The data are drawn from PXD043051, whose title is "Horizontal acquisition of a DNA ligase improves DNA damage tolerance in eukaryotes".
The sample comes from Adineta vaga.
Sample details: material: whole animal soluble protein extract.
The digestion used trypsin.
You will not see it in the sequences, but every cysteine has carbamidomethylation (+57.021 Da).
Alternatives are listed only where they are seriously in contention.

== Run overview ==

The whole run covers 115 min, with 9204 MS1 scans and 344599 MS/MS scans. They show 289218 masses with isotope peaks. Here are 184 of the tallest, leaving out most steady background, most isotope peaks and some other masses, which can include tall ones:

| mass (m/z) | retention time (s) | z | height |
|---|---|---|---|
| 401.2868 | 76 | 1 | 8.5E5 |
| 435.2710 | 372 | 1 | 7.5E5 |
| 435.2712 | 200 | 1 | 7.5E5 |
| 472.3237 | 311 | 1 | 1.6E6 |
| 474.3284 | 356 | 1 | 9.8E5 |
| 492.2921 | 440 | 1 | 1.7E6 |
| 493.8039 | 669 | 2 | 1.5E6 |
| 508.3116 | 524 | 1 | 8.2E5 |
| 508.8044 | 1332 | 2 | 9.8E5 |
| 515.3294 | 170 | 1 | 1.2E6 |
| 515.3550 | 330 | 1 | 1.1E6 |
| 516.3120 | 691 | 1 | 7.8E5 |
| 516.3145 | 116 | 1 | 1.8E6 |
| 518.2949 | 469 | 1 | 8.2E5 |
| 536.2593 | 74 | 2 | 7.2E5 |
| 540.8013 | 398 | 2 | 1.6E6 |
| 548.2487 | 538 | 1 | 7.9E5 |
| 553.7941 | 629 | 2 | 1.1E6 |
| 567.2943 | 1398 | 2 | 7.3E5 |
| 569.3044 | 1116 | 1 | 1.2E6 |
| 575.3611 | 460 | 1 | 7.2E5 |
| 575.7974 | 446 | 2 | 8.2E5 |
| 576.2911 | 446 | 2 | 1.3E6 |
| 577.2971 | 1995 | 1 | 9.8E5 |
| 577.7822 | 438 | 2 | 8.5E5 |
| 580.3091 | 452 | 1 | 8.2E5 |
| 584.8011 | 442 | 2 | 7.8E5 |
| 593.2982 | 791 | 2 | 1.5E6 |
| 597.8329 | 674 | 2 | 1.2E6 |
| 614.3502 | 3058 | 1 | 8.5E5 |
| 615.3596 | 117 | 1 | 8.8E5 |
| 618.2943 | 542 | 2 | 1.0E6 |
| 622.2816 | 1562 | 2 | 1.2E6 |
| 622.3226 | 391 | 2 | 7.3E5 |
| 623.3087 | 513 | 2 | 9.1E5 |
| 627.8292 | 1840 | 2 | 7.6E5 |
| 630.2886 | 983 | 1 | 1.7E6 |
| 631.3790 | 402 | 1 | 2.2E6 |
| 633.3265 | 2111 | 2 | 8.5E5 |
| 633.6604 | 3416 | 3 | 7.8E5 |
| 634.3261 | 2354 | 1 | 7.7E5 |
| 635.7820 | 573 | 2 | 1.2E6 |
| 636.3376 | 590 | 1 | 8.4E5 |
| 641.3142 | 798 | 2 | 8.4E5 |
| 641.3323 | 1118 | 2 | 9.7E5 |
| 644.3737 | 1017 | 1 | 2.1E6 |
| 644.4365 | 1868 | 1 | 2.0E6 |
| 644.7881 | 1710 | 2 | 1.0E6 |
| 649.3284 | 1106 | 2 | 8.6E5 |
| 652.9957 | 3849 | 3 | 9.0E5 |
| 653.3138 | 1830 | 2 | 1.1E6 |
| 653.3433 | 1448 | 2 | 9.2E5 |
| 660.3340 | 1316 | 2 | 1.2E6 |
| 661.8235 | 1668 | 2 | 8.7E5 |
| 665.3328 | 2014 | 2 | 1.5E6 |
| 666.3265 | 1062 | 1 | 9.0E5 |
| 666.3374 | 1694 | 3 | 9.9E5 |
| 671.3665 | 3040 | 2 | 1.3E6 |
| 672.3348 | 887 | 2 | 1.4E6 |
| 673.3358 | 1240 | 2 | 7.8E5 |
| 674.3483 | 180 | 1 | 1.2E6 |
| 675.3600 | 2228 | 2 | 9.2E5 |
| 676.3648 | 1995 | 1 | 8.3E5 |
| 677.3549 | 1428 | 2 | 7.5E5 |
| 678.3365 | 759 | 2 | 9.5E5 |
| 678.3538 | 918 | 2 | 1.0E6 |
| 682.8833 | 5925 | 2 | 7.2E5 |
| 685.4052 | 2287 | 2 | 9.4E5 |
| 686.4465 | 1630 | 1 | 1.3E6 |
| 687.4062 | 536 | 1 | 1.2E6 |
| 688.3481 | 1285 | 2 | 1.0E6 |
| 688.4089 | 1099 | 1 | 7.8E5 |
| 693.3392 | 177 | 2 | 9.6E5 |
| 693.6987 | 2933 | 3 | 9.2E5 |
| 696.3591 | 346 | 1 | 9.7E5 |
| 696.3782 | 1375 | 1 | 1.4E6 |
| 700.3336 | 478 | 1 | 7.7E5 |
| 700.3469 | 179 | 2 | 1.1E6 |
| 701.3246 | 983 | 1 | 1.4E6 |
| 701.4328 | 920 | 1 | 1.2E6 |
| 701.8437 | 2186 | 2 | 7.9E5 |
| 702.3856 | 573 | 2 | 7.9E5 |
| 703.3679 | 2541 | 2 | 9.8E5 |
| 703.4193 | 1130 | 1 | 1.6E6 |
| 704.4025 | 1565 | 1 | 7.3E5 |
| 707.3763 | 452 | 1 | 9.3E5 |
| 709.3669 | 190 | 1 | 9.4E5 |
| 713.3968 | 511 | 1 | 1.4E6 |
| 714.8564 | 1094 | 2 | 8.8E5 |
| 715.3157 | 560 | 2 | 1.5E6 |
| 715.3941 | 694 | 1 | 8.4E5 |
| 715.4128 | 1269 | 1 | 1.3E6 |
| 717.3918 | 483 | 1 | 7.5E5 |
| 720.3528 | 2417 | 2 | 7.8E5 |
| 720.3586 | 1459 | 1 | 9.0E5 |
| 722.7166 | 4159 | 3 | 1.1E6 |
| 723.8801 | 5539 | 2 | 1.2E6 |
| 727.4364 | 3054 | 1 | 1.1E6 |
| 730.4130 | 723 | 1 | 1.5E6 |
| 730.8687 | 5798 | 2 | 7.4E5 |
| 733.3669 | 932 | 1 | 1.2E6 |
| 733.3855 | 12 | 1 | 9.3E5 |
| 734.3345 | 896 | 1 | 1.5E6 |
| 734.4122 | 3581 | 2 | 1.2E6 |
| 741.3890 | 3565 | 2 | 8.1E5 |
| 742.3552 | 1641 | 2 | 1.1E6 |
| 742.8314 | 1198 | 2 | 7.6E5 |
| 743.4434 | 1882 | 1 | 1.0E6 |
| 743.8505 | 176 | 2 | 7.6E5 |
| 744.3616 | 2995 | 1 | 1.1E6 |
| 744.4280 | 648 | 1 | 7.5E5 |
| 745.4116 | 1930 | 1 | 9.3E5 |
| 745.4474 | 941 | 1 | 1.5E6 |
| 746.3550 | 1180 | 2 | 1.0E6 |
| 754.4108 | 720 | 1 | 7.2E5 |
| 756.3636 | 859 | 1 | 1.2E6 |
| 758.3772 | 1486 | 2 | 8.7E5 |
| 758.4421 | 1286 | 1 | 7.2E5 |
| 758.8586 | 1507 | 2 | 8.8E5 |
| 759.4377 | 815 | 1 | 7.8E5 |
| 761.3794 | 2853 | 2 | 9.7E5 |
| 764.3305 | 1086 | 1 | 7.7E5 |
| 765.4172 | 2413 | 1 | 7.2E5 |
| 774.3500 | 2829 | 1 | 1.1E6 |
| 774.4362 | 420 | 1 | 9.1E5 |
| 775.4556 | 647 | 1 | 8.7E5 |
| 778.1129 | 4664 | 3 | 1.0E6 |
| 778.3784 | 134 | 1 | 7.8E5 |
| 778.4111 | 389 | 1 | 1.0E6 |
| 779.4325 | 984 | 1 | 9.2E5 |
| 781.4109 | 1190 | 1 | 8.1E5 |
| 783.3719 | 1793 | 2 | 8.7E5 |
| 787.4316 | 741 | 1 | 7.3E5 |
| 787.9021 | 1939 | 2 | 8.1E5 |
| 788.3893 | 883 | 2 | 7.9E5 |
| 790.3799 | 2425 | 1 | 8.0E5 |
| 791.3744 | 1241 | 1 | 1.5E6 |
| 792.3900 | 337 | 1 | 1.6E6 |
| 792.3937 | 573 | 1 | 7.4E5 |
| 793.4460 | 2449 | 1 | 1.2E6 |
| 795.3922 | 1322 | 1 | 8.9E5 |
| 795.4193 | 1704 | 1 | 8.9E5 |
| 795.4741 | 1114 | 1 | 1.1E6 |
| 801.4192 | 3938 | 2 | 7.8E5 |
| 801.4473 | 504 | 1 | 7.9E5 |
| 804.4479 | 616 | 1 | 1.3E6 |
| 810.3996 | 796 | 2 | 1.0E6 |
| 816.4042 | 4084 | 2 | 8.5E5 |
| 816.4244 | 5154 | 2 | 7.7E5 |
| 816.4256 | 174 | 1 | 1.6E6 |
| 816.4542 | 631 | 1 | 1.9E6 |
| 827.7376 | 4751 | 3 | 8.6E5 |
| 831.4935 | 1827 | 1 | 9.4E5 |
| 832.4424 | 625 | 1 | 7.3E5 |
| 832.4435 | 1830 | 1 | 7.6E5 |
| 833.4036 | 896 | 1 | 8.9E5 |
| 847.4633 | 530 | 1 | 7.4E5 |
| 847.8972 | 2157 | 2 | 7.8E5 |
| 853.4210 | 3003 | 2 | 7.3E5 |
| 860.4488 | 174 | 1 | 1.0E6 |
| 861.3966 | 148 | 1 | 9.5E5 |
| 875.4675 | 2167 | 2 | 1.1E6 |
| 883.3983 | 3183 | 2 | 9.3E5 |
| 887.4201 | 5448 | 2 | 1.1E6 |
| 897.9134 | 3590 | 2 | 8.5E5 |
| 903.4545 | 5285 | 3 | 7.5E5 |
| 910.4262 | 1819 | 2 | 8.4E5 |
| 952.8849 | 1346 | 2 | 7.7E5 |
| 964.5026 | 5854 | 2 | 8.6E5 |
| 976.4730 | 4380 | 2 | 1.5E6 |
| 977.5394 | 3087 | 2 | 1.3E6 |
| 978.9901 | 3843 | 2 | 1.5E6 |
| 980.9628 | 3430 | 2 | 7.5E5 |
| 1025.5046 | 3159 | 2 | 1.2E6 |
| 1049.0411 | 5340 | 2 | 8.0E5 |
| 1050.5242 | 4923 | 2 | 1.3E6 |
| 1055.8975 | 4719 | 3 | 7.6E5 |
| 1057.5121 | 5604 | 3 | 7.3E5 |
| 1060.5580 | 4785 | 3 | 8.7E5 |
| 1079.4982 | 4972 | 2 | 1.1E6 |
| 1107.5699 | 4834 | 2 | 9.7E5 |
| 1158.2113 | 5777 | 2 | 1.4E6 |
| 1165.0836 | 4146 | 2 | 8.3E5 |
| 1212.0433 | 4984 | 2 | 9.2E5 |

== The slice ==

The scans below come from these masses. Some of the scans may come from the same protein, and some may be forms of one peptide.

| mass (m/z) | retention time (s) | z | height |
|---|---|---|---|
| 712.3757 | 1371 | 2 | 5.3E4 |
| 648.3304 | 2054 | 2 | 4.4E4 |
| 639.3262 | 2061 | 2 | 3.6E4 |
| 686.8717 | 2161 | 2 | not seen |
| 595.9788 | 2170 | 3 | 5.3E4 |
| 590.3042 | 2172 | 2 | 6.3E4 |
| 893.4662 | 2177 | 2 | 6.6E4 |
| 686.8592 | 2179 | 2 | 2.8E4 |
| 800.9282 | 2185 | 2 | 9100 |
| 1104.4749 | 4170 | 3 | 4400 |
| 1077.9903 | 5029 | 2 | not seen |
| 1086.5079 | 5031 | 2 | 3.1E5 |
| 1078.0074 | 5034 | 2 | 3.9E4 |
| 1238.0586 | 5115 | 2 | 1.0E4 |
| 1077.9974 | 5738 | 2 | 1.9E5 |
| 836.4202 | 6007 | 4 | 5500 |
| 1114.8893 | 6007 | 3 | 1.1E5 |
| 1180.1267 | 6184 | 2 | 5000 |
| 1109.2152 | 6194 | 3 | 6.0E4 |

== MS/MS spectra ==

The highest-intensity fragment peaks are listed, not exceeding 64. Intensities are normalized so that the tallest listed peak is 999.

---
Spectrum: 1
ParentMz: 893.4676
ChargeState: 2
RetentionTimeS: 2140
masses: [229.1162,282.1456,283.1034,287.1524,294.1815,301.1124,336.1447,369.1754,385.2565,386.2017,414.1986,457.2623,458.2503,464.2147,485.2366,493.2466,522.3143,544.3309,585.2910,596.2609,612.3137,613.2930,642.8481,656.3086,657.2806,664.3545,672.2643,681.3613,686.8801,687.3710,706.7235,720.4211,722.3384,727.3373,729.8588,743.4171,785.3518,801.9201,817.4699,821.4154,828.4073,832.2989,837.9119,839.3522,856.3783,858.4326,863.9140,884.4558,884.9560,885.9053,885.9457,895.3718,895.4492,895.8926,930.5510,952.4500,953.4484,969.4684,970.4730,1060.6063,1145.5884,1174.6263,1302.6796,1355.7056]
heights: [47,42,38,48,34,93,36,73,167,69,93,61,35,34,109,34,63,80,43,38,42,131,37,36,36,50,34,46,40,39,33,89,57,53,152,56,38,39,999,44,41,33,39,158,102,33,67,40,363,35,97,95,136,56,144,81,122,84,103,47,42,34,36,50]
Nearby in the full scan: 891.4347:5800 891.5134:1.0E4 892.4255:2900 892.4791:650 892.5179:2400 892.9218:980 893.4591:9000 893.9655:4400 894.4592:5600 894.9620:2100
Fragment matches:
mz,ion
385.2565,y3 +PIR
522.3143,y4 +H
720.4211,y6 +PT
817.4699,y7 +P
930.5510,y8 +L
686.8801,y12^2
743.4171,y13^2 +I
301.1124,b3 +AND
414.1986,b4 +I
485.2366,b5 +A
613.2930,b6 +Q
727.3373,b7 +N
856.3783,b8 +E
969.4684,b9 +L
457.2623,y8-17^2
642.8481,y11-17^2
1355.7056,y12-17
283.1034,b3-18
596.2609,b6-17
839.3522,b8-17
952.4500,b9-17
386.2017,a4
884.4558,p-18^2
884.9560,p-17^2
229.1162,int. DI
First choice: ANDIAQNELPPTHPIR (confidence 99%)

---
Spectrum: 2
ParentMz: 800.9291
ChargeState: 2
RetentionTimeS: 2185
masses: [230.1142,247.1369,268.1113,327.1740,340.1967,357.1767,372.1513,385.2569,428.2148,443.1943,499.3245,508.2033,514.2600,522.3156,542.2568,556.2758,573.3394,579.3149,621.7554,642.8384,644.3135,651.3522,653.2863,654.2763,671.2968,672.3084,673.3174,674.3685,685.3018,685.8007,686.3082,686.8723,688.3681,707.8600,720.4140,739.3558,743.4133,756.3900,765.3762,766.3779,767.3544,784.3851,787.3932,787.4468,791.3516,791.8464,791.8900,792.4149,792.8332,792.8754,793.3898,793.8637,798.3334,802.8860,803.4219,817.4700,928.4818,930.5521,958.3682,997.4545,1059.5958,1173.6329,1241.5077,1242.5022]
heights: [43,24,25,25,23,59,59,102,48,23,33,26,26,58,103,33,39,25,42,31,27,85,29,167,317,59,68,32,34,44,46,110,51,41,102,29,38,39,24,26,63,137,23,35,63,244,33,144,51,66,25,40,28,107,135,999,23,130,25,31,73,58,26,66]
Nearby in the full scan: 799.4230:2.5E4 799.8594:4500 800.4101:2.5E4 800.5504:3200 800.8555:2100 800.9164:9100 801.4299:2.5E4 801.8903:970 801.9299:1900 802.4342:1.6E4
Relative to scan 1, this peptide measures about 185.08 Da lighter. Shared peaks include scan 1's y3, y4, y6, y7, y8, y12^2 and y13^2. Shifted by that mass: that scan's b6 to 428.2148 (b4 here), b7 to 542.2568 (b5 here), b8 to 671.2968 (b6 here), b9 to 784.3851 (b7 here).
Fragment matches:
mz,ion
385.2569,y3 +PIR
522.3156,y4 +H
720.4140,y6 +PT
817.4700,y7 +P
930.5521,y8 +L
1059.5958,y9 +E
1173.6329,y10 +N
651.3522,y11^2 +Q
686.8723,y12^2 +A
743.4133,y13^2 +I
428.2148,b4
542.2568,b5 +N
671.2968,b6 +E
784.3851,b7 +L
642.8384,y11-17^2
653.2863,b6-18
654.2763,b6-17
766.3779,b7-18
767.3544,b7-17
514.2600,a5
756.3900,a7
792.4149,p-17^2
357.1767,int. NEL
372.1513,int. QNE
First choice: DIAQNELPPTHPIR (confidence 99%)

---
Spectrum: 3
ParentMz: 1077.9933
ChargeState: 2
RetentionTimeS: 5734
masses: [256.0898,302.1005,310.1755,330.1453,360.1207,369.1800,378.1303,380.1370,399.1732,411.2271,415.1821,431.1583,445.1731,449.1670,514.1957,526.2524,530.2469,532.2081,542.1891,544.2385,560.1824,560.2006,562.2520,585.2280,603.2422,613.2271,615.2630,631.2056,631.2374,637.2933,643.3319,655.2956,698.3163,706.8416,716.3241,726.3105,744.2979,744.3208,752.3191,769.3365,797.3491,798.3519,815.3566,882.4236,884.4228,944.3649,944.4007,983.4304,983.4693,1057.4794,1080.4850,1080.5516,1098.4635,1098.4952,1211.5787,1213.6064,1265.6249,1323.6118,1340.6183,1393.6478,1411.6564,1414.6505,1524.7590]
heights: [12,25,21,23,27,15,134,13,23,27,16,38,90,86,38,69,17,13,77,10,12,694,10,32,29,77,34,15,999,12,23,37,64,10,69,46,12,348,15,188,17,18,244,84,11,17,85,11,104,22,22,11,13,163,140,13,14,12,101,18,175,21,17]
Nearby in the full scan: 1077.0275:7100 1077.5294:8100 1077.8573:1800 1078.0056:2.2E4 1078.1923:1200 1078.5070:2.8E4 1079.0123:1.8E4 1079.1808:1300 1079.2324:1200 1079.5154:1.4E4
Fragment matches:
mz,ion
310.1755,y2 +YK
411.2271,y3 +T
526.2524,y4 +D
655.2956,y5 +E
769.3365,y6 +N
882.4236,y7 +L
983.4693,y8 +T
1098.4952,y9 +D
1211.5787,y10 +L
1340.6183,y11 +E
1411.6564,y12 +A
1524.7590,y13 +I
330.1453,b3 +(pyro)-QAF
445.1731,b4 +D
560.2006,b5 +D
631.2374,b6 +A
744.3208,b7 +I
815.3566,b8 +A
944.4007,b9 +E
1057.4794,b10 +L
752.3191,y6-17
1080.4850,y9-18
1323.6118,y11-17
1393.6478,y12-18
542.1891,b5-18
613.2271,b6-18
726.3105,b7-18
797.3491,b8-18
532.2081,a5
603.2422,a6
716.3241,a7
302.1005,int. DDA
378.1303,int. FDD
415.1821,int. DDAI
449.1670,int. AFDD
First choice: (pyro)-QAFDDAIAELDTLNEDTYK (confidence 99%)

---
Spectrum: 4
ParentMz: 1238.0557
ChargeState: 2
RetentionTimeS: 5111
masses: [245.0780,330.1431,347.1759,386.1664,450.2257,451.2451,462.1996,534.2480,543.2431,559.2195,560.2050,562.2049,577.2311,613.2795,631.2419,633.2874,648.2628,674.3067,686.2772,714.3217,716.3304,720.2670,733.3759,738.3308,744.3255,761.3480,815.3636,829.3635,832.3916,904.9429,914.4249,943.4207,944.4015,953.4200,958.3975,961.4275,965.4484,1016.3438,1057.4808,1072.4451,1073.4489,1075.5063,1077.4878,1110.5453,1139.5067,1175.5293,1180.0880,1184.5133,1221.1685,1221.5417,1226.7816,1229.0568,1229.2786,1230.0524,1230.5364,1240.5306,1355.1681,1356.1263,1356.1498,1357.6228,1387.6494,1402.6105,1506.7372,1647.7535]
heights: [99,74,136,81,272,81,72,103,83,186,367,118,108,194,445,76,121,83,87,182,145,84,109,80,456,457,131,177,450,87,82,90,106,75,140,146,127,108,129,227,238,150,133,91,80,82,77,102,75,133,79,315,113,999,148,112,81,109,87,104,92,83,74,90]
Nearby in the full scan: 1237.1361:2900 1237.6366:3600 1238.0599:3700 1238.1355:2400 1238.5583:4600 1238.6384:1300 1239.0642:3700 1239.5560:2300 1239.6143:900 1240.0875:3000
Fragment matches:
mz,ion
450.2257,y4
613.2795,y5 +Y
714.3217,y6 +T
829.3635,y7 +D
958.3975,y8 +E
1072.4451,y9 +N
914.4249,y16^2
347.1759,b3 +QAF
462.1996,b4 +D
577.2311,b5 +D
648.2628,b6 +A
761.3480,b7 +I
832.3916,b8 +A
961.4275,b9 +E
1077.4878,b19^2
330.1431,b3-17
559.2195,b5-18
560.2050,b5-17
631.2419,b6-17
744.3255,b7-17
815.3636,b8-17
943.4207,b9-18
944.4015,b9-17
1057.4808,b10-17
1229.0568,p-18^2
245.0780,int. ED
1073.4489,y9 isotope
First choice: QAFDDAIAELDTLNEDTYKDST (confidence 99%)

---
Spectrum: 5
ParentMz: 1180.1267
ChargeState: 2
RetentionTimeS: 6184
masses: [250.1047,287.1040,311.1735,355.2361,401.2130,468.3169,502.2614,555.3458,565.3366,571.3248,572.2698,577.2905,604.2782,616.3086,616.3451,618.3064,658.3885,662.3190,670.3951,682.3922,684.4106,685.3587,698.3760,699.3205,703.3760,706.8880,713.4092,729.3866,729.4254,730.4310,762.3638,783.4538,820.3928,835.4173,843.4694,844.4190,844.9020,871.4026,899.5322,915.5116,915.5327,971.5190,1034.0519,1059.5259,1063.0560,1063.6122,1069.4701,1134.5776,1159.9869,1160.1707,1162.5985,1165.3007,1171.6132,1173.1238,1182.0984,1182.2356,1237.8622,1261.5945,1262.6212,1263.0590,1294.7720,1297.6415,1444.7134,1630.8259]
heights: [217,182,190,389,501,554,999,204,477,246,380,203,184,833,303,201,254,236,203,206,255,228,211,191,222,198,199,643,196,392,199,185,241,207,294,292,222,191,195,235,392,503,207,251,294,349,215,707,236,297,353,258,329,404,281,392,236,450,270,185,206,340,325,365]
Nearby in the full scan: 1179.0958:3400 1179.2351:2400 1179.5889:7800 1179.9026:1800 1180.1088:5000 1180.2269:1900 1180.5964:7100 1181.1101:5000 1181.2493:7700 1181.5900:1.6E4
Fragment matches:
mz,ion
401.2130,y3 +PER
502.2614,y4 +T
616.3086,y5 +N
729.3866,y6 +L
971.5190,y8 +EI
1134.5776,y9 +Y
1297.6415,y10 +Y
1444.7134,y11 +F
355.2361,b4
468.3169,b5 +L
729.4254,b7 +NF
915.5327,b9 +SV
1630.8259,b14
565.3366,b6-17
1171.6132,p-17^2
First choice: LGLALNFSVFYYEILNTPER (confidence 99%)

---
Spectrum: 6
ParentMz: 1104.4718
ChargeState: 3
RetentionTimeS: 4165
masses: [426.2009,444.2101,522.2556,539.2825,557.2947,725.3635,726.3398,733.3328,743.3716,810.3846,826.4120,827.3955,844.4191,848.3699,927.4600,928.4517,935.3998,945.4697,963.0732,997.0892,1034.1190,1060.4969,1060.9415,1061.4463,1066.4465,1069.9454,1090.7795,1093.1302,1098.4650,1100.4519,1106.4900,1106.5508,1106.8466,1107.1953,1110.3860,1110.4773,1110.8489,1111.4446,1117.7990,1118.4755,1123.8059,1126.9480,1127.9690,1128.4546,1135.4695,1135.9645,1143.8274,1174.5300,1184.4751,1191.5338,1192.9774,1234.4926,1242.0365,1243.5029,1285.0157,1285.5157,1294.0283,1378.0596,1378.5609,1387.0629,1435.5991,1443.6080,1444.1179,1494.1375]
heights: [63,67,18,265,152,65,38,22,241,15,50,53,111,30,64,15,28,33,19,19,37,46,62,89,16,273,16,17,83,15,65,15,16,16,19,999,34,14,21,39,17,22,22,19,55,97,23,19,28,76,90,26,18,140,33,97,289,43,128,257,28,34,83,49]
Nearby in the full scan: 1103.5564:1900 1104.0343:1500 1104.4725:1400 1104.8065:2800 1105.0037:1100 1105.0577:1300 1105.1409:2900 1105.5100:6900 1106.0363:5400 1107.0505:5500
Fragment matches: -
First choice: unidentified

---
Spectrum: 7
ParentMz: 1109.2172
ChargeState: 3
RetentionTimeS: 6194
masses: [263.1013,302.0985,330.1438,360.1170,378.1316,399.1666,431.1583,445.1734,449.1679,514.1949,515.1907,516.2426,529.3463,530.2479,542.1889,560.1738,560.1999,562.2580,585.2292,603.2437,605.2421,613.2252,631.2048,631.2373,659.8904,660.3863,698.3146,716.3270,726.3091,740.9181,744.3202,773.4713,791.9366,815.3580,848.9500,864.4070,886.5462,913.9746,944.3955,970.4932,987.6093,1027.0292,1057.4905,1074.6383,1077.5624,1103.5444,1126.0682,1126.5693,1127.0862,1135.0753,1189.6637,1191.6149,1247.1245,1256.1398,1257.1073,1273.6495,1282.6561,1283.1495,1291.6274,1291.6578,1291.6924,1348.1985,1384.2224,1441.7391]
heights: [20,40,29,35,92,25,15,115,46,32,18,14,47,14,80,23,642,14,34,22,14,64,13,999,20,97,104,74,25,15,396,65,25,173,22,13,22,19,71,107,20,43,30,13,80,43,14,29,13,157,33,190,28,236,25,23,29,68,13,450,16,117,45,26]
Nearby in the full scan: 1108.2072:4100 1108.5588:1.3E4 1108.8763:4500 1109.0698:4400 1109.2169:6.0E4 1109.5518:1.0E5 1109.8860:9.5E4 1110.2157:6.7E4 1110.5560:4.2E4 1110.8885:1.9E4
Compared with scan 3, the neutral mass is about 1170.66 Da heavier. Recurring here: scan 3's b3, b4, b5, b6, b7, b8, b9 and b10.
Fragment matches:
mz,ion
529.3463,y4
660.3863,y5 +M
773.4713,y6 +I
886.5462,y7 +L
987.6093,y8 +T
1074.6383,y9 +S
1189.6637,y10 +D
740.9181,y12^2 +YK
848.9500,y14^2 +DT
970.4932,y16^2 +NE
1027.0292,y17^2 +L
1077.5624,y18^2 +T
1135.0753,y19^2 +D
1191.6149,y20^2 +L
1256.1398,y21^2 +E
1291.6578,y22^2 +A
1348.1985,y23^2 +I
330.1438,b3 +(pyro)-QAF
445.1734,b4 +D
560.1999,b5 +D
631.2373,b6 +A
744.3202,b7 +I
815.3580,b8 +A
944.3955,b9 +E
1057.4905,b10 +L
1126.0682,y19-18^2
1126.5693,y19-17^2
1247.1245,y21-18^2
1282.6561,y22-18^2
1283.1495,y22-17^2
542.1889,b5-18
613.2252,b6-18
726.3091,b7-18
603.2437,a6
716.3270,a7
1103.5444,p-17^3
263.1013,int. FD
302.0985,int. DDA
378.1316,int. FDD
449.1679,int. AFDD
First choice: (pyro)-QAFDDAIAELDTLNEDTYKDSTLIMQLLR (confidence 99%)

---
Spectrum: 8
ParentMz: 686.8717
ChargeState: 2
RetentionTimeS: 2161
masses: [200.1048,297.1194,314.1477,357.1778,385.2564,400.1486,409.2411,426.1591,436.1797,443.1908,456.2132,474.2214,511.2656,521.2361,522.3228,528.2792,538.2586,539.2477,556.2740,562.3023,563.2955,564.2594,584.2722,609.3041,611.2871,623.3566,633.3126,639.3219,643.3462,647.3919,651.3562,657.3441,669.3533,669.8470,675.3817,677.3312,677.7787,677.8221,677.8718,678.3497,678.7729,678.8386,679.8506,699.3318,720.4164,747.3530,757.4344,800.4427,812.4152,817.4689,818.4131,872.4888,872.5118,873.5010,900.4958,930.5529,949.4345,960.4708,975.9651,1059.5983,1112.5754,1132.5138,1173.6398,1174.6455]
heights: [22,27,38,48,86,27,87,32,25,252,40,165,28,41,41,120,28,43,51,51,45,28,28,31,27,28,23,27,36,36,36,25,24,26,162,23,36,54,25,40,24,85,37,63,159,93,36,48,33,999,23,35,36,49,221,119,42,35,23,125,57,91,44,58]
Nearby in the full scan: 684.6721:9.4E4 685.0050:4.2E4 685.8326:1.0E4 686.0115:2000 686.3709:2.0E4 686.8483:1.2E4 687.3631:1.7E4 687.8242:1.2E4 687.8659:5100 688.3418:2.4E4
Against scan 2, this peptide measures about 228.11 Da lighter. Shared peaks include scan 2's y3, y4, y6, y7, y8, y9, y10 and y11^2. Shifted by that mass: that scan's b4 to 200.1048 (b2 here), b5 to 314.1477 (b3 here), b6 to 443.1908 (b4 here), b7 to 556.2740 (b5 here).
Fragment matches:
mz,ion
385.2564,y3 +PIR
522.3228,y4 +H
623.3566,y5 +T
720.4164,y6 +P
817.4689,y7 +P
409.2411,y7^2
930.5529,y8 +L
1059.5983,y9 +E
1173.6398,y10 +N
651.3562,y11^2 +Q
200.1048,b2 +AQ
314.1477,b3 +N
443.1908,b4 +E
556.2740,b5 +L
800.4427,y7-17
297.1194,b3-17
426.1591,b4-17
538.2586,b5-18
539.2477,b5-17
528.2792,a5
677.8718,p-18^2
678.3497,p-17^2
357.1778,int. NEL
1174.6455,y10 isotope
First choice: AQNELPPTHPIR (confidence 99%)

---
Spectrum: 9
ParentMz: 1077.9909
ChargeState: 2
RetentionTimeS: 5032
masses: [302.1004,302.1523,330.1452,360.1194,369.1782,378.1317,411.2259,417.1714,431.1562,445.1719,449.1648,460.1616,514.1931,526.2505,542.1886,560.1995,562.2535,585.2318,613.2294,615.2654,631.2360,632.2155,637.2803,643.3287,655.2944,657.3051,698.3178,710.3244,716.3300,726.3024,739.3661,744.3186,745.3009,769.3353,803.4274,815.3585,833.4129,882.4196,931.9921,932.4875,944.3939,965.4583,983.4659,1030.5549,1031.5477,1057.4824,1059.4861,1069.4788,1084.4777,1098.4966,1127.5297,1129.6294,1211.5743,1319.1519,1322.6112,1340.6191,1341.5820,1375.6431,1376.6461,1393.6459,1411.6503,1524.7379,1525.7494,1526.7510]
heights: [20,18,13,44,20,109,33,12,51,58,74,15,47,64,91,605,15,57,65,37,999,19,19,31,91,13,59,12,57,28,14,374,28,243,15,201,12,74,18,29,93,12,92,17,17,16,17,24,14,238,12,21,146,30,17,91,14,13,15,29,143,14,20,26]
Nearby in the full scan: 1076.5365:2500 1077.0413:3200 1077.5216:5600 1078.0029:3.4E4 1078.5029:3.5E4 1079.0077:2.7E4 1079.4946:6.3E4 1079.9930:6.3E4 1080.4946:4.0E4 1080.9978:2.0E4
Same precursor as scan 3, but 12 min earlier. A modification may sit on another residue here, which would move the fragments between the two sites. Recurring here: scan 3's y6, y7, y8, y9, y10, y11, y12 and y13.
Fragment matches:
mz,ion
411.2259,y3 +TYK
526.2505,y4 +D
655.2944,y5 +E
769.3353,y6 +N
882.4196,y7 +L
983.4659,y8 +T
1098.4966,y9 +D
1211.5743,y10 +L
1340.6191,y11 +E
1411.6503,y12 +A
1524.7379,y13 +I
330.1452,b3 +Q(-nh3)AF
445.1719,b4 +D
560.1995,b5 +D
631.2360,b6 +A
744.3186,b7 +I
815.3585,b8 +A
944.3939,b9 +E
1057.4824,b10 +L
637.2803,y5-18
965.4583,y8-18
1322.6112,y11-18
1393.6459,y12-18
542.1886,b5-18
613.2294,b6-18
726.3024,b7-18
302.1523,a3
1069.4788,p-17^2
302.1004,int. DDA
378.1317,int. FDD
449.1648,int. AFDD
1525.7494,y13 isotope
1526.7510,y13 2nd isotope
First choice: Q(-nh3)AFDDAIAELDTLNEDTYK (confidence 70%)

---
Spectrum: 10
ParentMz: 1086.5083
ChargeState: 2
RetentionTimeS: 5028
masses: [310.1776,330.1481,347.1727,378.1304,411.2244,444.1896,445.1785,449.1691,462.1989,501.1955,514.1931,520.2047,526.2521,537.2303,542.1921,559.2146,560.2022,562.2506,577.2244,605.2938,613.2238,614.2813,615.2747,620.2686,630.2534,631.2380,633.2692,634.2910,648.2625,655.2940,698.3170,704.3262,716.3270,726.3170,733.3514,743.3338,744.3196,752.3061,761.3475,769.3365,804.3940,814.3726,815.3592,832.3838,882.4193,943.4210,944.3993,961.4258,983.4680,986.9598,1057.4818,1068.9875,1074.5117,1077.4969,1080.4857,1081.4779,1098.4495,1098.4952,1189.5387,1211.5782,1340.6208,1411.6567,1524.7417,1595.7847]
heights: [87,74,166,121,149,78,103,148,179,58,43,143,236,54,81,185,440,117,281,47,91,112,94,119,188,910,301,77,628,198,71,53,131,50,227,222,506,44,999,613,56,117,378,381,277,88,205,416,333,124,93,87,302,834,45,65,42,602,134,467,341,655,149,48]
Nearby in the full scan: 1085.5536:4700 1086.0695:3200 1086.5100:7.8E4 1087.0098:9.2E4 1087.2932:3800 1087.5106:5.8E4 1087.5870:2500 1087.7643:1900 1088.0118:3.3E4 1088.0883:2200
Fragment matches:
mz,ion
310.1776,y2 +YK
526.2521,y4 +ES
655.2940,y5 +E
769.3365,y6 +N
882.4193,y7 +L
983.4680,y8 +T
1098.4952,y9 +D
1211.5782,y10 +L
1340.6208,y11 +E
1411.6567,y12 +A
1524.7417,y13 +I
1595.7847,y14 +A
986.9598,y17^2 +FDD
347.1727,b3 +QAF
462.1989,b4 +D
577.2244,b5 +D
648.2625,b6 +A
761.3475,b7 +I
832.3838,b8 +A
961.4258,b9 +E
1074.5117,b10 +L
1189.5387,b11 +D
752.3061,y6-17
1080.4857,y9-18
1081.4779,y9-17
330.1481,b3-17
444.1896,b4-18
559.2146,b5-18
560.2022,b5-17
630.2534,b6-18
631.2380,b6-17
743.3338,b7-18
744.3196,b7-17
814.3726,b8-18
815.3592,b8-17
943.4210,b9-18
944.3993,b9-17
1057.4818,b10-17
620.2686,a6
733.3514,a7
804.3940,a8
1077.4969,p-18^2
378.1304,int. FDD
449.1691,int. AFDD
First choice: QAFDDAIAELDTLNEESYK (confidence 50%); else QAFDDAIAELDTLNEDTYK (confidence 35%)

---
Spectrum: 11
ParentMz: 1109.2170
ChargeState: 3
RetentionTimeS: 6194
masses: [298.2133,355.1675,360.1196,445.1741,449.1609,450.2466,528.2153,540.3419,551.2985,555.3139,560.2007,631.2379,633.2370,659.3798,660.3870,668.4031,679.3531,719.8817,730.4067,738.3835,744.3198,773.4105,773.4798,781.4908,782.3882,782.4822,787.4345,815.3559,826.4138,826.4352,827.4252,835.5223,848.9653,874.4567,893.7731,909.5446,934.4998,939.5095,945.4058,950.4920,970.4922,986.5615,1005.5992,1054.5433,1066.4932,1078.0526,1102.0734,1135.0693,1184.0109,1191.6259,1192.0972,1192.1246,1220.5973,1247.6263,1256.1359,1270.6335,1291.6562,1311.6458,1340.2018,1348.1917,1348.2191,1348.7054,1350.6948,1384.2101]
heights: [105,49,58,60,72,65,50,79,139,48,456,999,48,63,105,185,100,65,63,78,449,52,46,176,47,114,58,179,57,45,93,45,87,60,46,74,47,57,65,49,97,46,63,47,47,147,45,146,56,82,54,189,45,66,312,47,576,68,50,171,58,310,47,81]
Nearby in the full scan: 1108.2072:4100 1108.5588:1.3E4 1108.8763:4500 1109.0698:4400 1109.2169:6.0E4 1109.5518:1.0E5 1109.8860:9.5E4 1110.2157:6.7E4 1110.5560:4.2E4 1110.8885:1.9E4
Same precursor as scan 7 and at about the same time. The peaks in common include that scan's y6, y14^2, y16^2, y19^2, y20^2, y21^2, y22^2 and y23^2.
Fragment matches:
mz,ion
660.3870,y5
773.4798,y6 +I
659.3798,y11^2
848.9653,y14^2 +DTY
970.4922,y16^2 +NE
1135.0693,y19^2 +DTL
1191.6259,y20^2 +L
1256.1359,y21^2 +E
1291.6562,y22^2 +A
1348.1917,y23^2 +I
445.1741,b4
560.2007,b5 +D
631.2379,b6 +A
744.3198,b7 +I
815.3559,b8 +A
1247.6263,y21-17^2
1192.1246,y20^2 isotope
First choice: (pyro)-QAFDDAIAELDTLNEDTYKDSTLIMQLLR (confidence 90%)

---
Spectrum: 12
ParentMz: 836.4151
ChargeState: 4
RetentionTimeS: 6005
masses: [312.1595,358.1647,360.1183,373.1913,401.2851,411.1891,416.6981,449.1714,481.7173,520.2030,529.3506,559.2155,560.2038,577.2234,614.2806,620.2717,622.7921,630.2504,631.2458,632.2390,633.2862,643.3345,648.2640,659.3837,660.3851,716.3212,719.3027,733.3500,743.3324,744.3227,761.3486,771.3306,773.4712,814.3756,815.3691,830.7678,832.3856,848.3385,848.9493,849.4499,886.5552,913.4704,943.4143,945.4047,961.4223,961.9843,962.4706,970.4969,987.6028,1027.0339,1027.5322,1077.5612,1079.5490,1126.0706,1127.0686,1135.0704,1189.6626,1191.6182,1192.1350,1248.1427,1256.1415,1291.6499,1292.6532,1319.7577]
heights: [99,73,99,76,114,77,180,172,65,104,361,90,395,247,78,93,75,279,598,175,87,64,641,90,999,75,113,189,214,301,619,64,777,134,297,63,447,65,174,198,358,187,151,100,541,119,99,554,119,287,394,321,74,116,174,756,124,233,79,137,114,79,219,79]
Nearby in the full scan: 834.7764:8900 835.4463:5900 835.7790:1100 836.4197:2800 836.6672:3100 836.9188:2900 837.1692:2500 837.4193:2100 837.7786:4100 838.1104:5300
Fragment matches:
mz,ion
401.2851,y3 +LLR
529.3506,y4 +Q
660.3851,y5 +M
773.4712,y6 +I
886.5552,y7 +L
987.6028,y8 +T
1189.6626,y10 +DS
659.3837,y11^2 +K
848.9493,y14^2 +ESY
913.4704,y15^2 +E
970.4969,y16^2 +N
1027.0339,y17^2 +L
1077.5612,y18^2 +T
1135.0704,y19^2 +D
1191.6182,y20^2 +L
1256.1415,y21^2 +E
1291.6499,y22^2 +A
577.2234,b5
648.2640,b6 +A
761.3486,b7 +I
832.3856,b8 +A
961.4223,b9 +E
961.9843,y16-17^2
1126.0706,y19-18^2
559.2155,b5-18
560.2038,b5-17
630.2504,b6-18
631.2458,b6-17
743.3324,b7-18
744.3227,b7-17
814.3756,b8-18
815.3691,b8-17
943.4143,b9-18
620.2717,a6
733.3500,a7
373.1913,int. IMQ
849.4499,y14^2 isotope
1027.5322,y17^2 isotope
First choice: QAFDDAIAELDTLNEESYKDSTLIMQLLR (confidence 45%); else QAFDDAIAELDTLNEDTYKDSTLIMQLLR (confidence 45%)

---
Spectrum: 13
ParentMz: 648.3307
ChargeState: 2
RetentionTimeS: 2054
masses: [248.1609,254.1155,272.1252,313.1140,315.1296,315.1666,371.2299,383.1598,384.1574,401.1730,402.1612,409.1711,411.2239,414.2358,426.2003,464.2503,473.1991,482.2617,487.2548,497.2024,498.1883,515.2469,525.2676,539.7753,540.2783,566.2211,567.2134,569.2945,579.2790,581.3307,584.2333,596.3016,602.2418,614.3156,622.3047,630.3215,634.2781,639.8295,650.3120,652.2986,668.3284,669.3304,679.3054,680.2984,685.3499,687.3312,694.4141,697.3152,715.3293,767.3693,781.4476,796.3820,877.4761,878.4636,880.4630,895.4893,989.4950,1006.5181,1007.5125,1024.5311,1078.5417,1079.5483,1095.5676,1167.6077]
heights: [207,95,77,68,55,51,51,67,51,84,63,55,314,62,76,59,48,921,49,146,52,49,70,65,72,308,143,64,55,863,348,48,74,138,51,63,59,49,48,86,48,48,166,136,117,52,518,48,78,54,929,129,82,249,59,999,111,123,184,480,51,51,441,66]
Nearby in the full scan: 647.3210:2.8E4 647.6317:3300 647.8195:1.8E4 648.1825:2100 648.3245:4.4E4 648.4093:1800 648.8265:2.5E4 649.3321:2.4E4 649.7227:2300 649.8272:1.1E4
Fragment matches:
mz,ion
248.1609,y2 +TK
411.2239,y3 +Y
482.2617,y4 +A
581.3307,y5 +V
694.4141,y6 +L
781.4476,y7 +S
895.4893,y8 +N
1024.5311,y9 +E
1095.5676,y10 +A
272.1252,b3 +EAA
602.2418,b6 +ENS
715.3293,b7 +L
464.2503,y4-18
877.4761,y8-18
878.4636,y8-17
1006.5181,y9-18
1007.5125,y9-17
1078.5417,y10-17
539.7753,y10-17^2
254.1155,b3-18
383.1598,b4-18
497.2024,b5-18
498.1883,b5-17
584.2333,b6-18
697.3152,b7-18
796.3820,b8-18
687.3312,a7
315.1296,int. AEN
315.1666,int. NSL
371.2299,int. SLVA
402.1612,int. AENS
414.2358,int. NSLV
540.2783,y10-17^2 isotope
1079.5483,y10-17 isotope
First choice: EAAENSLVAYTK (confidence 99%)

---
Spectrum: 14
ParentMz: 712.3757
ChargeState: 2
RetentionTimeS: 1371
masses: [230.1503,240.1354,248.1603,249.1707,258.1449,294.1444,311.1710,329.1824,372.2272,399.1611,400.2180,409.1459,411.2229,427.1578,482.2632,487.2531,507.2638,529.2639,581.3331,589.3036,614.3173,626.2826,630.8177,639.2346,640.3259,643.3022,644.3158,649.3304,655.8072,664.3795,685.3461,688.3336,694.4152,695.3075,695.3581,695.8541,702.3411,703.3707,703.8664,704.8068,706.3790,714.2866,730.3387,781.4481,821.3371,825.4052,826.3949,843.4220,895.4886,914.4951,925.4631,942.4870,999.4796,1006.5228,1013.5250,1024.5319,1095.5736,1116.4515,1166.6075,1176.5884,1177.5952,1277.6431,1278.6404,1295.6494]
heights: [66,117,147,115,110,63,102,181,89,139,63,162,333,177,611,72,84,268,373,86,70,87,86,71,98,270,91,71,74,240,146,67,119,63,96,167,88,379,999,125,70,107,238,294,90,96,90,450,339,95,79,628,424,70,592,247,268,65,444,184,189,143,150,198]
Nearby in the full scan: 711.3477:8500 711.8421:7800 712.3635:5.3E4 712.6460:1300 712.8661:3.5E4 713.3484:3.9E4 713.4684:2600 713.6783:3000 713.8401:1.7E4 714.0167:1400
Relative to scan 13, the neutral mass is about 128.09 Da heavier. Recurring here: scan 13's y3, y4, y5, y6, y7, y8, y9 and y10. Shifted by that mass: scan 13's b3 to 400.2180 (b4 here), b6 to 730.3387 (b7 here), b7 to 843.4220 (b8 here).
Fragment matches:
mz,ion
248.1603,y2 +TK
411.2229,y3 +Y
482.2632,y4 +A
581.3331,y5 +V
694.4152,y6 +L
781.4481,y7 +S
895.4886,y8 +N
1024.5319,y9 +E
1095.5736,y10 +A
1166.6075,y11 +A
1295.6494,y12 +E
258.1449,b2 +KE
329.1824,b3 +A
400.2180,b4 +A
529.2639,b5 +E
643.3022,b6 +N
730.3387,b7 +S
843.4220,b8 +L
942.4870,b9 +V
1013.5250,b10 +A
507.2638,b10^2
1176.5884,b11 +Y
1277.6431,b12 +T
1006.5228,y9-18
1278.6404,y12-17
240.1354,b2-18
311.1710,b3-18
626.2826,b6-17
825.4052,b8-18
826.3949,b8-17
925.4631,b9-17
630.8177,b12-17^2
230.1503,a2
372.2272,a4
702.3411,a7
914.4951,a9
703.3707,p-18^2
703.8664,p-17^2
1177.5952,b11 isotope
First choice: KEAAENSLVAYTK (confidence 99%)

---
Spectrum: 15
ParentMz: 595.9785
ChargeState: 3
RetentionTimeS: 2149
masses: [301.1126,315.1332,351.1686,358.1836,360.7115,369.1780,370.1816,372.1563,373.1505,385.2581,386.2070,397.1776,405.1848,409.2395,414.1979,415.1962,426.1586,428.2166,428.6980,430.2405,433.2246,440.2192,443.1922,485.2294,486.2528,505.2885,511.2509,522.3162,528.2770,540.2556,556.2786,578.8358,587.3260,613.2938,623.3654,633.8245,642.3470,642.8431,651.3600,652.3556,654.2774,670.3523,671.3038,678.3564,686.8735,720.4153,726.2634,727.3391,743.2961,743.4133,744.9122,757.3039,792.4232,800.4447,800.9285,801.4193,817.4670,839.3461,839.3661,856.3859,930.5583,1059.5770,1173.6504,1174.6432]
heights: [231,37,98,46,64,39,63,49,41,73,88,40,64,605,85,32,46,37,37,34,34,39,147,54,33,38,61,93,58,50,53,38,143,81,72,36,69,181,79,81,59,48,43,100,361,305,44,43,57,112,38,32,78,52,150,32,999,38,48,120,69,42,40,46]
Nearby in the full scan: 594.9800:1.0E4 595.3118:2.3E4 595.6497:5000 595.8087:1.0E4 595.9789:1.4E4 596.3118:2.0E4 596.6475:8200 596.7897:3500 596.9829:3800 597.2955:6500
The same neutral mass as scan 1, in a different charge state and at about the same time. Recurring here: that scan's b8, y3, y4, y6, y7, y8, y12^2 and y13^2.
Fragment matches:
mz,ion
385.2581,y3 +PIR
522.3162,y4 +H
623.3654,y5 +T
720.4153,y6 +P
360.7115,y6^2
817.4670,y7 +P
409.2395,y7^2
930.5583,y8 +L
1059.5770,y9 +E
1173.6504,y10 +N
587.3260,y10^2
651.3600,y11^2 +Q
686.8735,y12^2 +A
743.4133,y13^2 +I
800.9285,y14^2 +D
301.1126,b3 +AND
414.1979,b4 +I
485.2294,b5 +A
613.2938,b6 +Q
727.3391,b7 +N
856.3859,b8 +E
505.2885,y4-17
800.4447,y7-17
642.3470,y11-18^2
642.8431,y11-17^2
678.3564,y12-17^2
792.4232,y14-17^2
397.1776,b4-17
839.3461,b8-17
386.2070,a4
428.2166,int. DIAQ
443.1922,int. AQNE
First choice: ANDIAQNELPPTHPIR (confidence 99%)

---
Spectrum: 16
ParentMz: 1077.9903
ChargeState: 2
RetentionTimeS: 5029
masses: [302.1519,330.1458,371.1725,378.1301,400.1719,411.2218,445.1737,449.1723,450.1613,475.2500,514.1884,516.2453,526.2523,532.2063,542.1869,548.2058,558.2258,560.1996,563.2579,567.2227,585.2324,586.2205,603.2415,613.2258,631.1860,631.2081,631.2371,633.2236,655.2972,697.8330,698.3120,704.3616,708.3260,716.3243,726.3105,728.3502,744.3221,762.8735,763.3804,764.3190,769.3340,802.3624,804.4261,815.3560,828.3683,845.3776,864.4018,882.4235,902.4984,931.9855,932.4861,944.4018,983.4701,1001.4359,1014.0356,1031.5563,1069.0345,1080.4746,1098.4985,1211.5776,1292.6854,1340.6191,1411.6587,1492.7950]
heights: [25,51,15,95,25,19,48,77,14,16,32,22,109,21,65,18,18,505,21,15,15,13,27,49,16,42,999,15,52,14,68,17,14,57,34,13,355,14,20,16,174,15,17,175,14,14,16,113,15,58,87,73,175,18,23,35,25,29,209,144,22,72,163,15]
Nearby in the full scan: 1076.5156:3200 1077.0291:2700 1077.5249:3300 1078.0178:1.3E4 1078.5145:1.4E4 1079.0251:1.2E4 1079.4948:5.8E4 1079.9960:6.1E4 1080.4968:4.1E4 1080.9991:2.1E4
The same precursor as scan 3, but 12 min earlier. A modification may sit on another residue here, which would move the fragments between the two sites. Recurring here: that scan's y5, y6, y7, y8, y9, y10, y11 and y12.
Fragment matches:
mz,ion
411.2218,y3 +TYK
526.2523,y4 +D
655.2972,y5 +E
769.3340,y6 +N
882.4235,y7 +L
983.4701,y8 +T
1098.4985,y9 +D
1211.5776,y10 +L
1340.6191,y11 +E
1411.6587,y12 +A
762.8735,y13^2 +I
330.1458,b3 +Q(-nh3)AF
445.1737,b4 +D
560.1996,b5 +D
631.2371,b6 +A
744.3221,b7 +I
815.3560,b8 +A
944.4018,b9 +E
864.4018,y7-18
1080.4746,y9-18
542.1869,b5-18
613.2258,b6-18
726.3105,b7-18
302.1519,a3
532.2063,a5
603.2415,a6
716.3243,a7
378.1301,int. FDD
763.3804,y13^2 isotope
First choice: Q(-nh3)AFDDAIAELDTLNEDTYK (confidence 70%)

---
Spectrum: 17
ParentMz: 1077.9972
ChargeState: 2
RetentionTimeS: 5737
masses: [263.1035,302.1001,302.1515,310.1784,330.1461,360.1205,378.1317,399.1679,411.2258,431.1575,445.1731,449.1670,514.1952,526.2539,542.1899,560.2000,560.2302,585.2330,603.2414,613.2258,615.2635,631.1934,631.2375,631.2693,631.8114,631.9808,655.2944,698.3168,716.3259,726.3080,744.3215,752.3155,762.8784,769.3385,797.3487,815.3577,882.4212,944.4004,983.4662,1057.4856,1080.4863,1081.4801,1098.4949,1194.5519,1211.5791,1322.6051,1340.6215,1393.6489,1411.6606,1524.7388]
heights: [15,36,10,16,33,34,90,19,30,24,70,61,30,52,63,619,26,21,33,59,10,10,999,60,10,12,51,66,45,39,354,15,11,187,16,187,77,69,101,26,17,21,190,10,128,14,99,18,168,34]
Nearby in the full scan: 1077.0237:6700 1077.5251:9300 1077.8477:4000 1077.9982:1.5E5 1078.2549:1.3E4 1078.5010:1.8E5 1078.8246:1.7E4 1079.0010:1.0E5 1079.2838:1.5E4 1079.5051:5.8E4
Same precursor as scan 3 and at about the same time. Recurring here: that scan's y6, y7, y8, y9, y10, y11, y12 and y13.
Fragment matches:
mz,ion
310.1784,y2 +YK
411.2258,y3 +T
526.2539,y4 +D
655.2944,y5 +E
769.3385,y6 +N
882.4212,y7 +L
983.4662,y8 +T
1098.4949,y9 +D
1211.5791,y10 +L
1340.6215,y11 +E
1411.6606,y12 +A
1524.7388,y13 +I
762.8784,y13^2
330.1461,b3 +(pyro)-QAF
445.1731,b4 +D
560.2000,b5 +D
631.2375,b6 +A
744.3215,b7 +I
815.3577,b8 +A
944.4004,b9 +E
1057.4856,b10 +L
752.3155,y6-17
1080.4863,y9-18
1081.4801,y9-17
1194.5519,y10-17
1322.6051,y11-18
1393.6489,y12-18
542.1899,b5-18
613.2258,b6-18
726.3080,b7-18
797.3487,b8-18
302.1515,a3
603.2414,a6
716.3259,a7
263.1035,int. FD
302.1001,int. DDA
378.1317,int. FDD
449.1670,int. AFDD
First choice: (pyro)-QAFDDAIAELDTLNEDTYK (confidence 99%)

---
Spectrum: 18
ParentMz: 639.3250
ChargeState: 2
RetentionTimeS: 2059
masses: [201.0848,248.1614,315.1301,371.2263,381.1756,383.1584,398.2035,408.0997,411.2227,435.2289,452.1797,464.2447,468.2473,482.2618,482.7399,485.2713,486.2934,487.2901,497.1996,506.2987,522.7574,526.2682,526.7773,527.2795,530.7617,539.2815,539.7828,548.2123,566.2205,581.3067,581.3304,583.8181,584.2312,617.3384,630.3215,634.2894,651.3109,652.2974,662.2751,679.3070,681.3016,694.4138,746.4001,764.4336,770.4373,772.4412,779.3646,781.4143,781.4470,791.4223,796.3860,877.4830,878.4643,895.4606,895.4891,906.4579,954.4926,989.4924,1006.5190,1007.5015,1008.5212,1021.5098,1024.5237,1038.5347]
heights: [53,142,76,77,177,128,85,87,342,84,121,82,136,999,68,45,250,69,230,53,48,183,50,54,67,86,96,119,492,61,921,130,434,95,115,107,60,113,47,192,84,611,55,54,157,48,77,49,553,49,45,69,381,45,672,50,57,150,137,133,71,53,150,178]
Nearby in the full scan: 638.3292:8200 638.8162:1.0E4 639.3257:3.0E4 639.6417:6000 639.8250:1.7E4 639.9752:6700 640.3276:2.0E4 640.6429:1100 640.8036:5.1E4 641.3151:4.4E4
Compared with scan 13, this peptide measures about 18.01 Da lighter. Shared peaks include scan 13's y2, y3, y4, y5, y6, y7 and y8. Moved by the same mass: scan 13's b6 to 584.2312, y9 to 1006.5190.
Fragment matches:
mz,ion
248.1614,y2 +TK
411.2227,y3 +Y
482.2618,y4 +A
581.3304,y5 +V
694.4138,y6 +L
781.4470,y7 +S
895.4891,y8 +N
1006.5190,y9 +E(-h2o)
539.2815,y10^2 +A
201.0848,b2 +EA
383.1584,b4 +AE(-h2o)
497.1996,b5 +N
584.2312,b6 +S
796.3860,b8 +LV
877.4830,y8-18
878.4643,y8-17
989.4924,y9-17
566.2205,b6-18
679.3070,b7-18
779.3646,b8-17
630.3215,p-18^2
371.2263,int. SLVA
539.7828,y10^2 isotope
First choice: EAAE(-h2o)NSLVAYTK (confidence 50%); else E(-h2o)AAENSLVAYTK (confidence 30%)

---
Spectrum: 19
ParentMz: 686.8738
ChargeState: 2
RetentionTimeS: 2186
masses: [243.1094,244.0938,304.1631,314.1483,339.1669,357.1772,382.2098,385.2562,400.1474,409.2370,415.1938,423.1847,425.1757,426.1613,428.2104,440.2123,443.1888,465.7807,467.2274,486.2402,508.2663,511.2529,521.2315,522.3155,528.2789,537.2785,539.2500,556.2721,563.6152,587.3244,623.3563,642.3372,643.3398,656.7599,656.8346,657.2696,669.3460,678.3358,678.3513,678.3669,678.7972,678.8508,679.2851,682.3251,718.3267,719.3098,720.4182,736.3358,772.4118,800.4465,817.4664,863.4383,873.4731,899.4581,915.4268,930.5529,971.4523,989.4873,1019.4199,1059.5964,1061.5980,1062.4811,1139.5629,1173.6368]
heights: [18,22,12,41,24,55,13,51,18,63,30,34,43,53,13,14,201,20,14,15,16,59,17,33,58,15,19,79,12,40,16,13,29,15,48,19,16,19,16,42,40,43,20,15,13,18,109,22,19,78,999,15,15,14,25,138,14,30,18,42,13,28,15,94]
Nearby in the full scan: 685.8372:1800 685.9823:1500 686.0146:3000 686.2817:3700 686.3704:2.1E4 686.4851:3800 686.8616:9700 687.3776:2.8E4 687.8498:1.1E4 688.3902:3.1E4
The same precursor as scan 8 and at about the same time. Recurring here: that scan's y4, y5, y6, y7, y7^2, y8, y9 and y10.
Fragment matches:
mz,ion
385.2562,y3 +PIR
522.3155,y4 +H
623.3563,y5 +T
720.4182,y6 +P
817.4664,y7 +P
409.2370,y7^2
930.5529,y8 +L
465.7807,y8^2
1059.5964,y9 +E
1173.6368,y10 +N
587.3244,y10^2
314.1483,b3 +AQN
443.1888,b4 +E
556.2721,b5 +L
800.4465,y7-17
425.1757,b4-18
426.1613,b4-17
539.2500,b5-17
971.4523,b9-17
415.1938,a4
528.2789,a5
678.3513,p-17^2
243.1094,int. QN
244.0938,int. NE
339.1669,int. NEL-18
357.1772,int. NEL
First choice: AQNELPPTHPIR (confidence 99%)

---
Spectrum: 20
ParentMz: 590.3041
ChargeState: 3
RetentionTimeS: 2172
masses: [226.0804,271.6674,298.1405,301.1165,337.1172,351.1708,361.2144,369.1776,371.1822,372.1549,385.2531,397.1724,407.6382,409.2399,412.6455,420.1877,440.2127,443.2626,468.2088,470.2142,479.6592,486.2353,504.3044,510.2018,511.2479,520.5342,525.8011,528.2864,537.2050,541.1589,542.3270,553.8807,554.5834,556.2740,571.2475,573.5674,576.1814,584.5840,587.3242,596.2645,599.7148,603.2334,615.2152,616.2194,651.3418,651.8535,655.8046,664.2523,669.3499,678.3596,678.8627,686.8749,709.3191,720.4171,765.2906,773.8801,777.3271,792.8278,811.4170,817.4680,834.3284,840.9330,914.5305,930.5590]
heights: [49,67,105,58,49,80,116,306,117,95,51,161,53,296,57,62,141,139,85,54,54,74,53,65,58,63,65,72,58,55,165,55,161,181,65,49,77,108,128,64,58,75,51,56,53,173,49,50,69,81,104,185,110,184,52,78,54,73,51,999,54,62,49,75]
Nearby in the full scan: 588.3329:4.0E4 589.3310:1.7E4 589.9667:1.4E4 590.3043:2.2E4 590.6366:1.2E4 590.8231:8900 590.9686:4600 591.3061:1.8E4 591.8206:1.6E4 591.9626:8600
Fragment matches:
mz,ion
385.2531,y3 +PIR
720.4171,y6 +PTH
817.4680,y7 +P
409.2399,y7^2
930.5590,y8 +L
587.3242,y10^2 +NE
651.3418,y11^2 +Q
686.8749,y12^2 +A
397.1724,b4
468.2088,b5 +A
596.2645,b6 +Q
504.3044,y4-18
678.3596,y12-17^2
840.9330,y15-17^2
369.1776,a4
440.2127,a5
372.1549,int. QNE
678.8627,y12-17^2 isotope
First choice: AN(-nh3)DIAQNELPPTHPIR (confidence 35%)

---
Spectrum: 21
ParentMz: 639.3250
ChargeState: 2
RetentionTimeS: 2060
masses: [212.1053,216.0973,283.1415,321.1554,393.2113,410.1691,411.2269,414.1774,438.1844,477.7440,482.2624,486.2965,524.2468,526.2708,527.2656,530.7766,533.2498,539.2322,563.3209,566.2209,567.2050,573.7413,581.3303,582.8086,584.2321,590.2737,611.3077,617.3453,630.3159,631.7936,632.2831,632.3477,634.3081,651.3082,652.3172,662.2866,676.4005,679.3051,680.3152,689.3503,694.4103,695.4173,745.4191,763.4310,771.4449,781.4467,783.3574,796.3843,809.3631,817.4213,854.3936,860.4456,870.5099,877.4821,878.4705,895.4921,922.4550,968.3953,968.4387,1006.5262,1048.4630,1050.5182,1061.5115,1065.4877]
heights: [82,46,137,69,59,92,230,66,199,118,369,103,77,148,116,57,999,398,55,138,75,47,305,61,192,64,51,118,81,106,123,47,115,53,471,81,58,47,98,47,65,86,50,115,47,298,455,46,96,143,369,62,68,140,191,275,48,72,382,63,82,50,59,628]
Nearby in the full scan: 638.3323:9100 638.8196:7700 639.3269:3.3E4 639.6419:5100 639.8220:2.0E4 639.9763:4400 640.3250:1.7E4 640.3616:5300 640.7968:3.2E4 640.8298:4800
Fragment matches:
mz,ion
411.2269,y3 +YTK
482.2624,y4 +A
581.3303,y5 +V
694.4103,y6 +L
781.4467,y7 +S
895.4921,y8 +N
1006.5262,y9 +E(-h2o)
584.2321,b6
796.3843,b8 +LV
393.2113,y3-18
563.3209,y5-18
676.4005,y6-18
763.4310,y7-18
877.4821,y8-18
878.4705,y8-17
566.2209,b6-18
567.2050,b6-17
679.3051,b7-18
630.3159,p-18^2
First choice: EAAE(-h2o)NSLVAYTK (confidence 45%); else E(-h2o)AAENSLVAYTK (confidence 45%)

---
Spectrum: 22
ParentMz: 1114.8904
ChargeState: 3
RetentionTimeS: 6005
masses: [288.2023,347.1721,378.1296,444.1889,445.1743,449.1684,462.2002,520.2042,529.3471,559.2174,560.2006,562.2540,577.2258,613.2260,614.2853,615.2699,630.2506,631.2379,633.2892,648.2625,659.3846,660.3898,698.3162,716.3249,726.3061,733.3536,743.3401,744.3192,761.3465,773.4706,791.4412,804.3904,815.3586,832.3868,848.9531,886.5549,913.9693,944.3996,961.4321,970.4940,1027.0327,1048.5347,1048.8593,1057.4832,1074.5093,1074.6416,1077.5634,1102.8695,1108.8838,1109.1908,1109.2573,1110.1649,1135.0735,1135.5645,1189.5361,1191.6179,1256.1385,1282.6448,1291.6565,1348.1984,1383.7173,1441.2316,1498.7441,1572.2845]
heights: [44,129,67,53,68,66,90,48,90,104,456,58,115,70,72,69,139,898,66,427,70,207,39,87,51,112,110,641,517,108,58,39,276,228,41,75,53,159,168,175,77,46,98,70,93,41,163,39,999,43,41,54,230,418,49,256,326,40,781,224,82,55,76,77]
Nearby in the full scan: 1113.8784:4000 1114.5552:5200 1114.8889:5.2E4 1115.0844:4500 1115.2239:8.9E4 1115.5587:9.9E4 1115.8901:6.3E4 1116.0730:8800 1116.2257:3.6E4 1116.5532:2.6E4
Relative to scan 7, this peptide measures about 17.02 Da heavier. The peaks in common include scan 7's y16^2, y17^2, y18^2, y19^2, y20^2, y21^2, y22^2 and y23^2. Moved by the same mass: that scan's b3 to 347.1721, b4 to 462.2002, b5 to 577.2258, b6 to 648.2625, b7 to 761.3465.
Fragment matches:
mz,ion
288.2023,y2 +LR
529.3471,y4 +QL
660.3898,y5 +M
773.4706,y6 +I
886.5549,y7 +L
1074.6416,y9 +ST
659.3846,y11^2 +KD
791.4412,y13^2 +TY
848.9531,y14^2 +D
970.4940,y16^2 +NE
1027.0327,y17^2 +L
1077.5634,y18^2 +T
1135.0735,y19^2 +D
1191.6179,y20^2 +L
1256.1385,y21^2 +E
1291.6565,y22^2 +A
1348.1984,y23^2 +I
1383.7173,y24^2 +A
1441.2316,y25^2 +D
1498.7441,y26^2 +D
1572.2845,y27^2 +F
347.1721,b3 +QAF
462.2002,b4 +D
577.2258,b5 +D
648.2625,b6 +A
761.3465,b7 +I
832.3868,b8 +A
961.4321,b9 +E
1074.5093,b10 +L
1189.5361,b11 +D
1282.6448,y22-18^2
444.1889,b4-18
445.1743,b4-17
559.2174,b5-18
560.2006,b5-17
630.2506,b6-18
631.2379,b6-17
743.3401,b7-18
744.3192,b7-17
815.3586,b8-17
944.3996,b9-17
1057.4832,b10-17
733.3536,a7
804.3904,a8
1108.8838,p-18^3
378.1296,int. FDD
449.1684,int. AFDD
First choice: QAFDDAIAELDTLNEDTYKDSTLIMQLLR (confidence 85%); else QAFDDAIAELDTLNEESYKDSTLIMQLLR (confidence 10%)

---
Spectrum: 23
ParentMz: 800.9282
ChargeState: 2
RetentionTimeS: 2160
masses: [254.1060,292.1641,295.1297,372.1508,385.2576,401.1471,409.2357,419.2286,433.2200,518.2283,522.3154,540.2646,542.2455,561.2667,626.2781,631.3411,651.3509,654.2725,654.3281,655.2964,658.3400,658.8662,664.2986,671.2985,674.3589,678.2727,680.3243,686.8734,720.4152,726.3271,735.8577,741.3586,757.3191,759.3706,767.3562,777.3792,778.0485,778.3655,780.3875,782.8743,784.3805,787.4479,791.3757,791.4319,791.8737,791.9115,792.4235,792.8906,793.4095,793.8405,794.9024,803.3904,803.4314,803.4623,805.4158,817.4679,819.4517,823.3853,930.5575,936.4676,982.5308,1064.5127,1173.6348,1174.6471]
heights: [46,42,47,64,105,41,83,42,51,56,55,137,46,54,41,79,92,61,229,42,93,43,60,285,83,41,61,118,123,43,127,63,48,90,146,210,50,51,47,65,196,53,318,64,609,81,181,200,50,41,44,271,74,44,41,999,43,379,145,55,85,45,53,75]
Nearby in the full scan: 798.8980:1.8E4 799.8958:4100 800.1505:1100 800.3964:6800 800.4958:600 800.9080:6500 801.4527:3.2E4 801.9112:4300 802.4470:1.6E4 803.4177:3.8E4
The same precursor as scan 2 and at about the same time. Shared peaks include that scan's y3, y4, y6, y7, y8, y10, y11^2 and y12^2.
Fragment matches:
mz,ion
385.2576,y3 +PIR
522.3154,y4 +H
720.4152,y6 +PT
817.4679,y7 +P
409.2357,y7^2
930.5575,y8 +L
1173.6348,y10 +NE
651.3509,y11^2 +Q
686.8734,y12^2 +A
671.2985,b6
784.3805,b7 +L
654.2725,b6-17
767.3562,b7-17
791.9115,p-18^2
792.4235,p-17^2
372.1508,int. QNE
433.2200,int. PPTH
1174.6471,y10 isotope
First choice: DIAQNELPPTHPIR (confidence 99%)

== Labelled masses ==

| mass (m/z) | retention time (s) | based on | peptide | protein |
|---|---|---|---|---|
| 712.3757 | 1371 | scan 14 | KEAAENSLVAYTK | 14-3-3 protein epsilon (A0A815H153) |
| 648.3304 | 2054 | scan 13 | EAAENSLVAYTK | 14-3-3 protein epsilon (A0A815H153) |
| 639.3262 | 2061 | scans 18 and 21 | EAAE(-h2o)NSLVAYTK (site uncertain) | 14-3-3 protein epsilon (A0A815H153) |
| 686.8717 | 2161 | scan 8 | AQNELPPTHPIR | 14-3-3 protein epsilon (A0A815H153) |
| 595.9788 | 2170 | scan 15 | ANDIAQNELPPTHPIR | 14-3-3 protein epsilon (A0A815H153) |
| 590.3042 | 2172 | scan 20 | AN(-nh3)DIAQNELPPTHPIR (only a guess) | 14-3-3 protein epsilon (A0A815H153), if the peptide is right |
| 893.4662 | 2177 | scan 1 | ANDIAQNELPPTHPIR | 14-3-3 protein epsilon (A0A815H153) |
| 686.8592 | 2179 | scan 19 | AQNELPPTHPIR | 14-3-3 protein epsilon (A0A815H153) |
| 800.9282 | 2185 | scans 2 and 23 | DIAQNELPPTHPIR | 14-3-3 protein epsilon (A0A815H153) |
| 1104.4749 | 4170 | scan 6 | no label | - |
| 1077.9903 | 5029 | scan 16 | Q(-nh3)AFDDAIAELDTLNEDTYK (uncertain) | 14-3-3 protein epsilon (A0A815H153), if the peptide is right |
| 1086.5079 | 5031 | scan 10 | QAFDDAIAELDTLNEESYK (uncertain) | - |
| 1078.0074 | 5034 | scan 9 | Q(-nh3)AFDDAIAELDTLNEDTYK (uncertain) | 14-3-3 protein epsilon (A0A815H153), if the peptide is right |
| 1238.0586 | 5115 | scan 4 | QAFDDAIAELDTLNEDTYKDST | 14-3-3 protein epsilon (A0A815H153) |
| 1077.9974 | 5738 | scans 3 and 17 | (pyro)-QAFDDAIAELDTLNEDTYK | 14-3-3 protein epsilon (A0A815H153) |
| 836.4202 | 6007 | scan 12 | QAFDDAIAELDTLNEESYKDSTLIMQLLR (only a guess) | - |
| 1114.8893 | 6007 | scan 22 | QAFDDAIAELDTLNEDTYKDSTLIMQLLR | 14-3-3 protein epsilon (A0A815H153) |
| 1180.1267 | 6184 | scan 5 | LGLALNFSVFYYEILNTPER | 14-3-3 protein epsilon (A0A815H153) |
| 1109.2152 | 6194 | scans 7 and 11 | (pyro)-QAFDDAIAELDTLNEDTYKDSTLIMQLLR | 14-3-3 protein epsilon (A0A815H153) |

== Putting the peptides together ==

- Scans 1, 2, 3, 4, 5, 7, 8, 11, 13, 14, 15, 17, 18, 19, 21, 22 and 23: 9 peptides of 14-3-3 protein epsilon (EDS130_LOCUS19918, A0A815H153, Adineta ricciae). These scans cover residues 143-191 and 198-226 of its 255 residues. Scans 9, 16 and 20 may belong here too.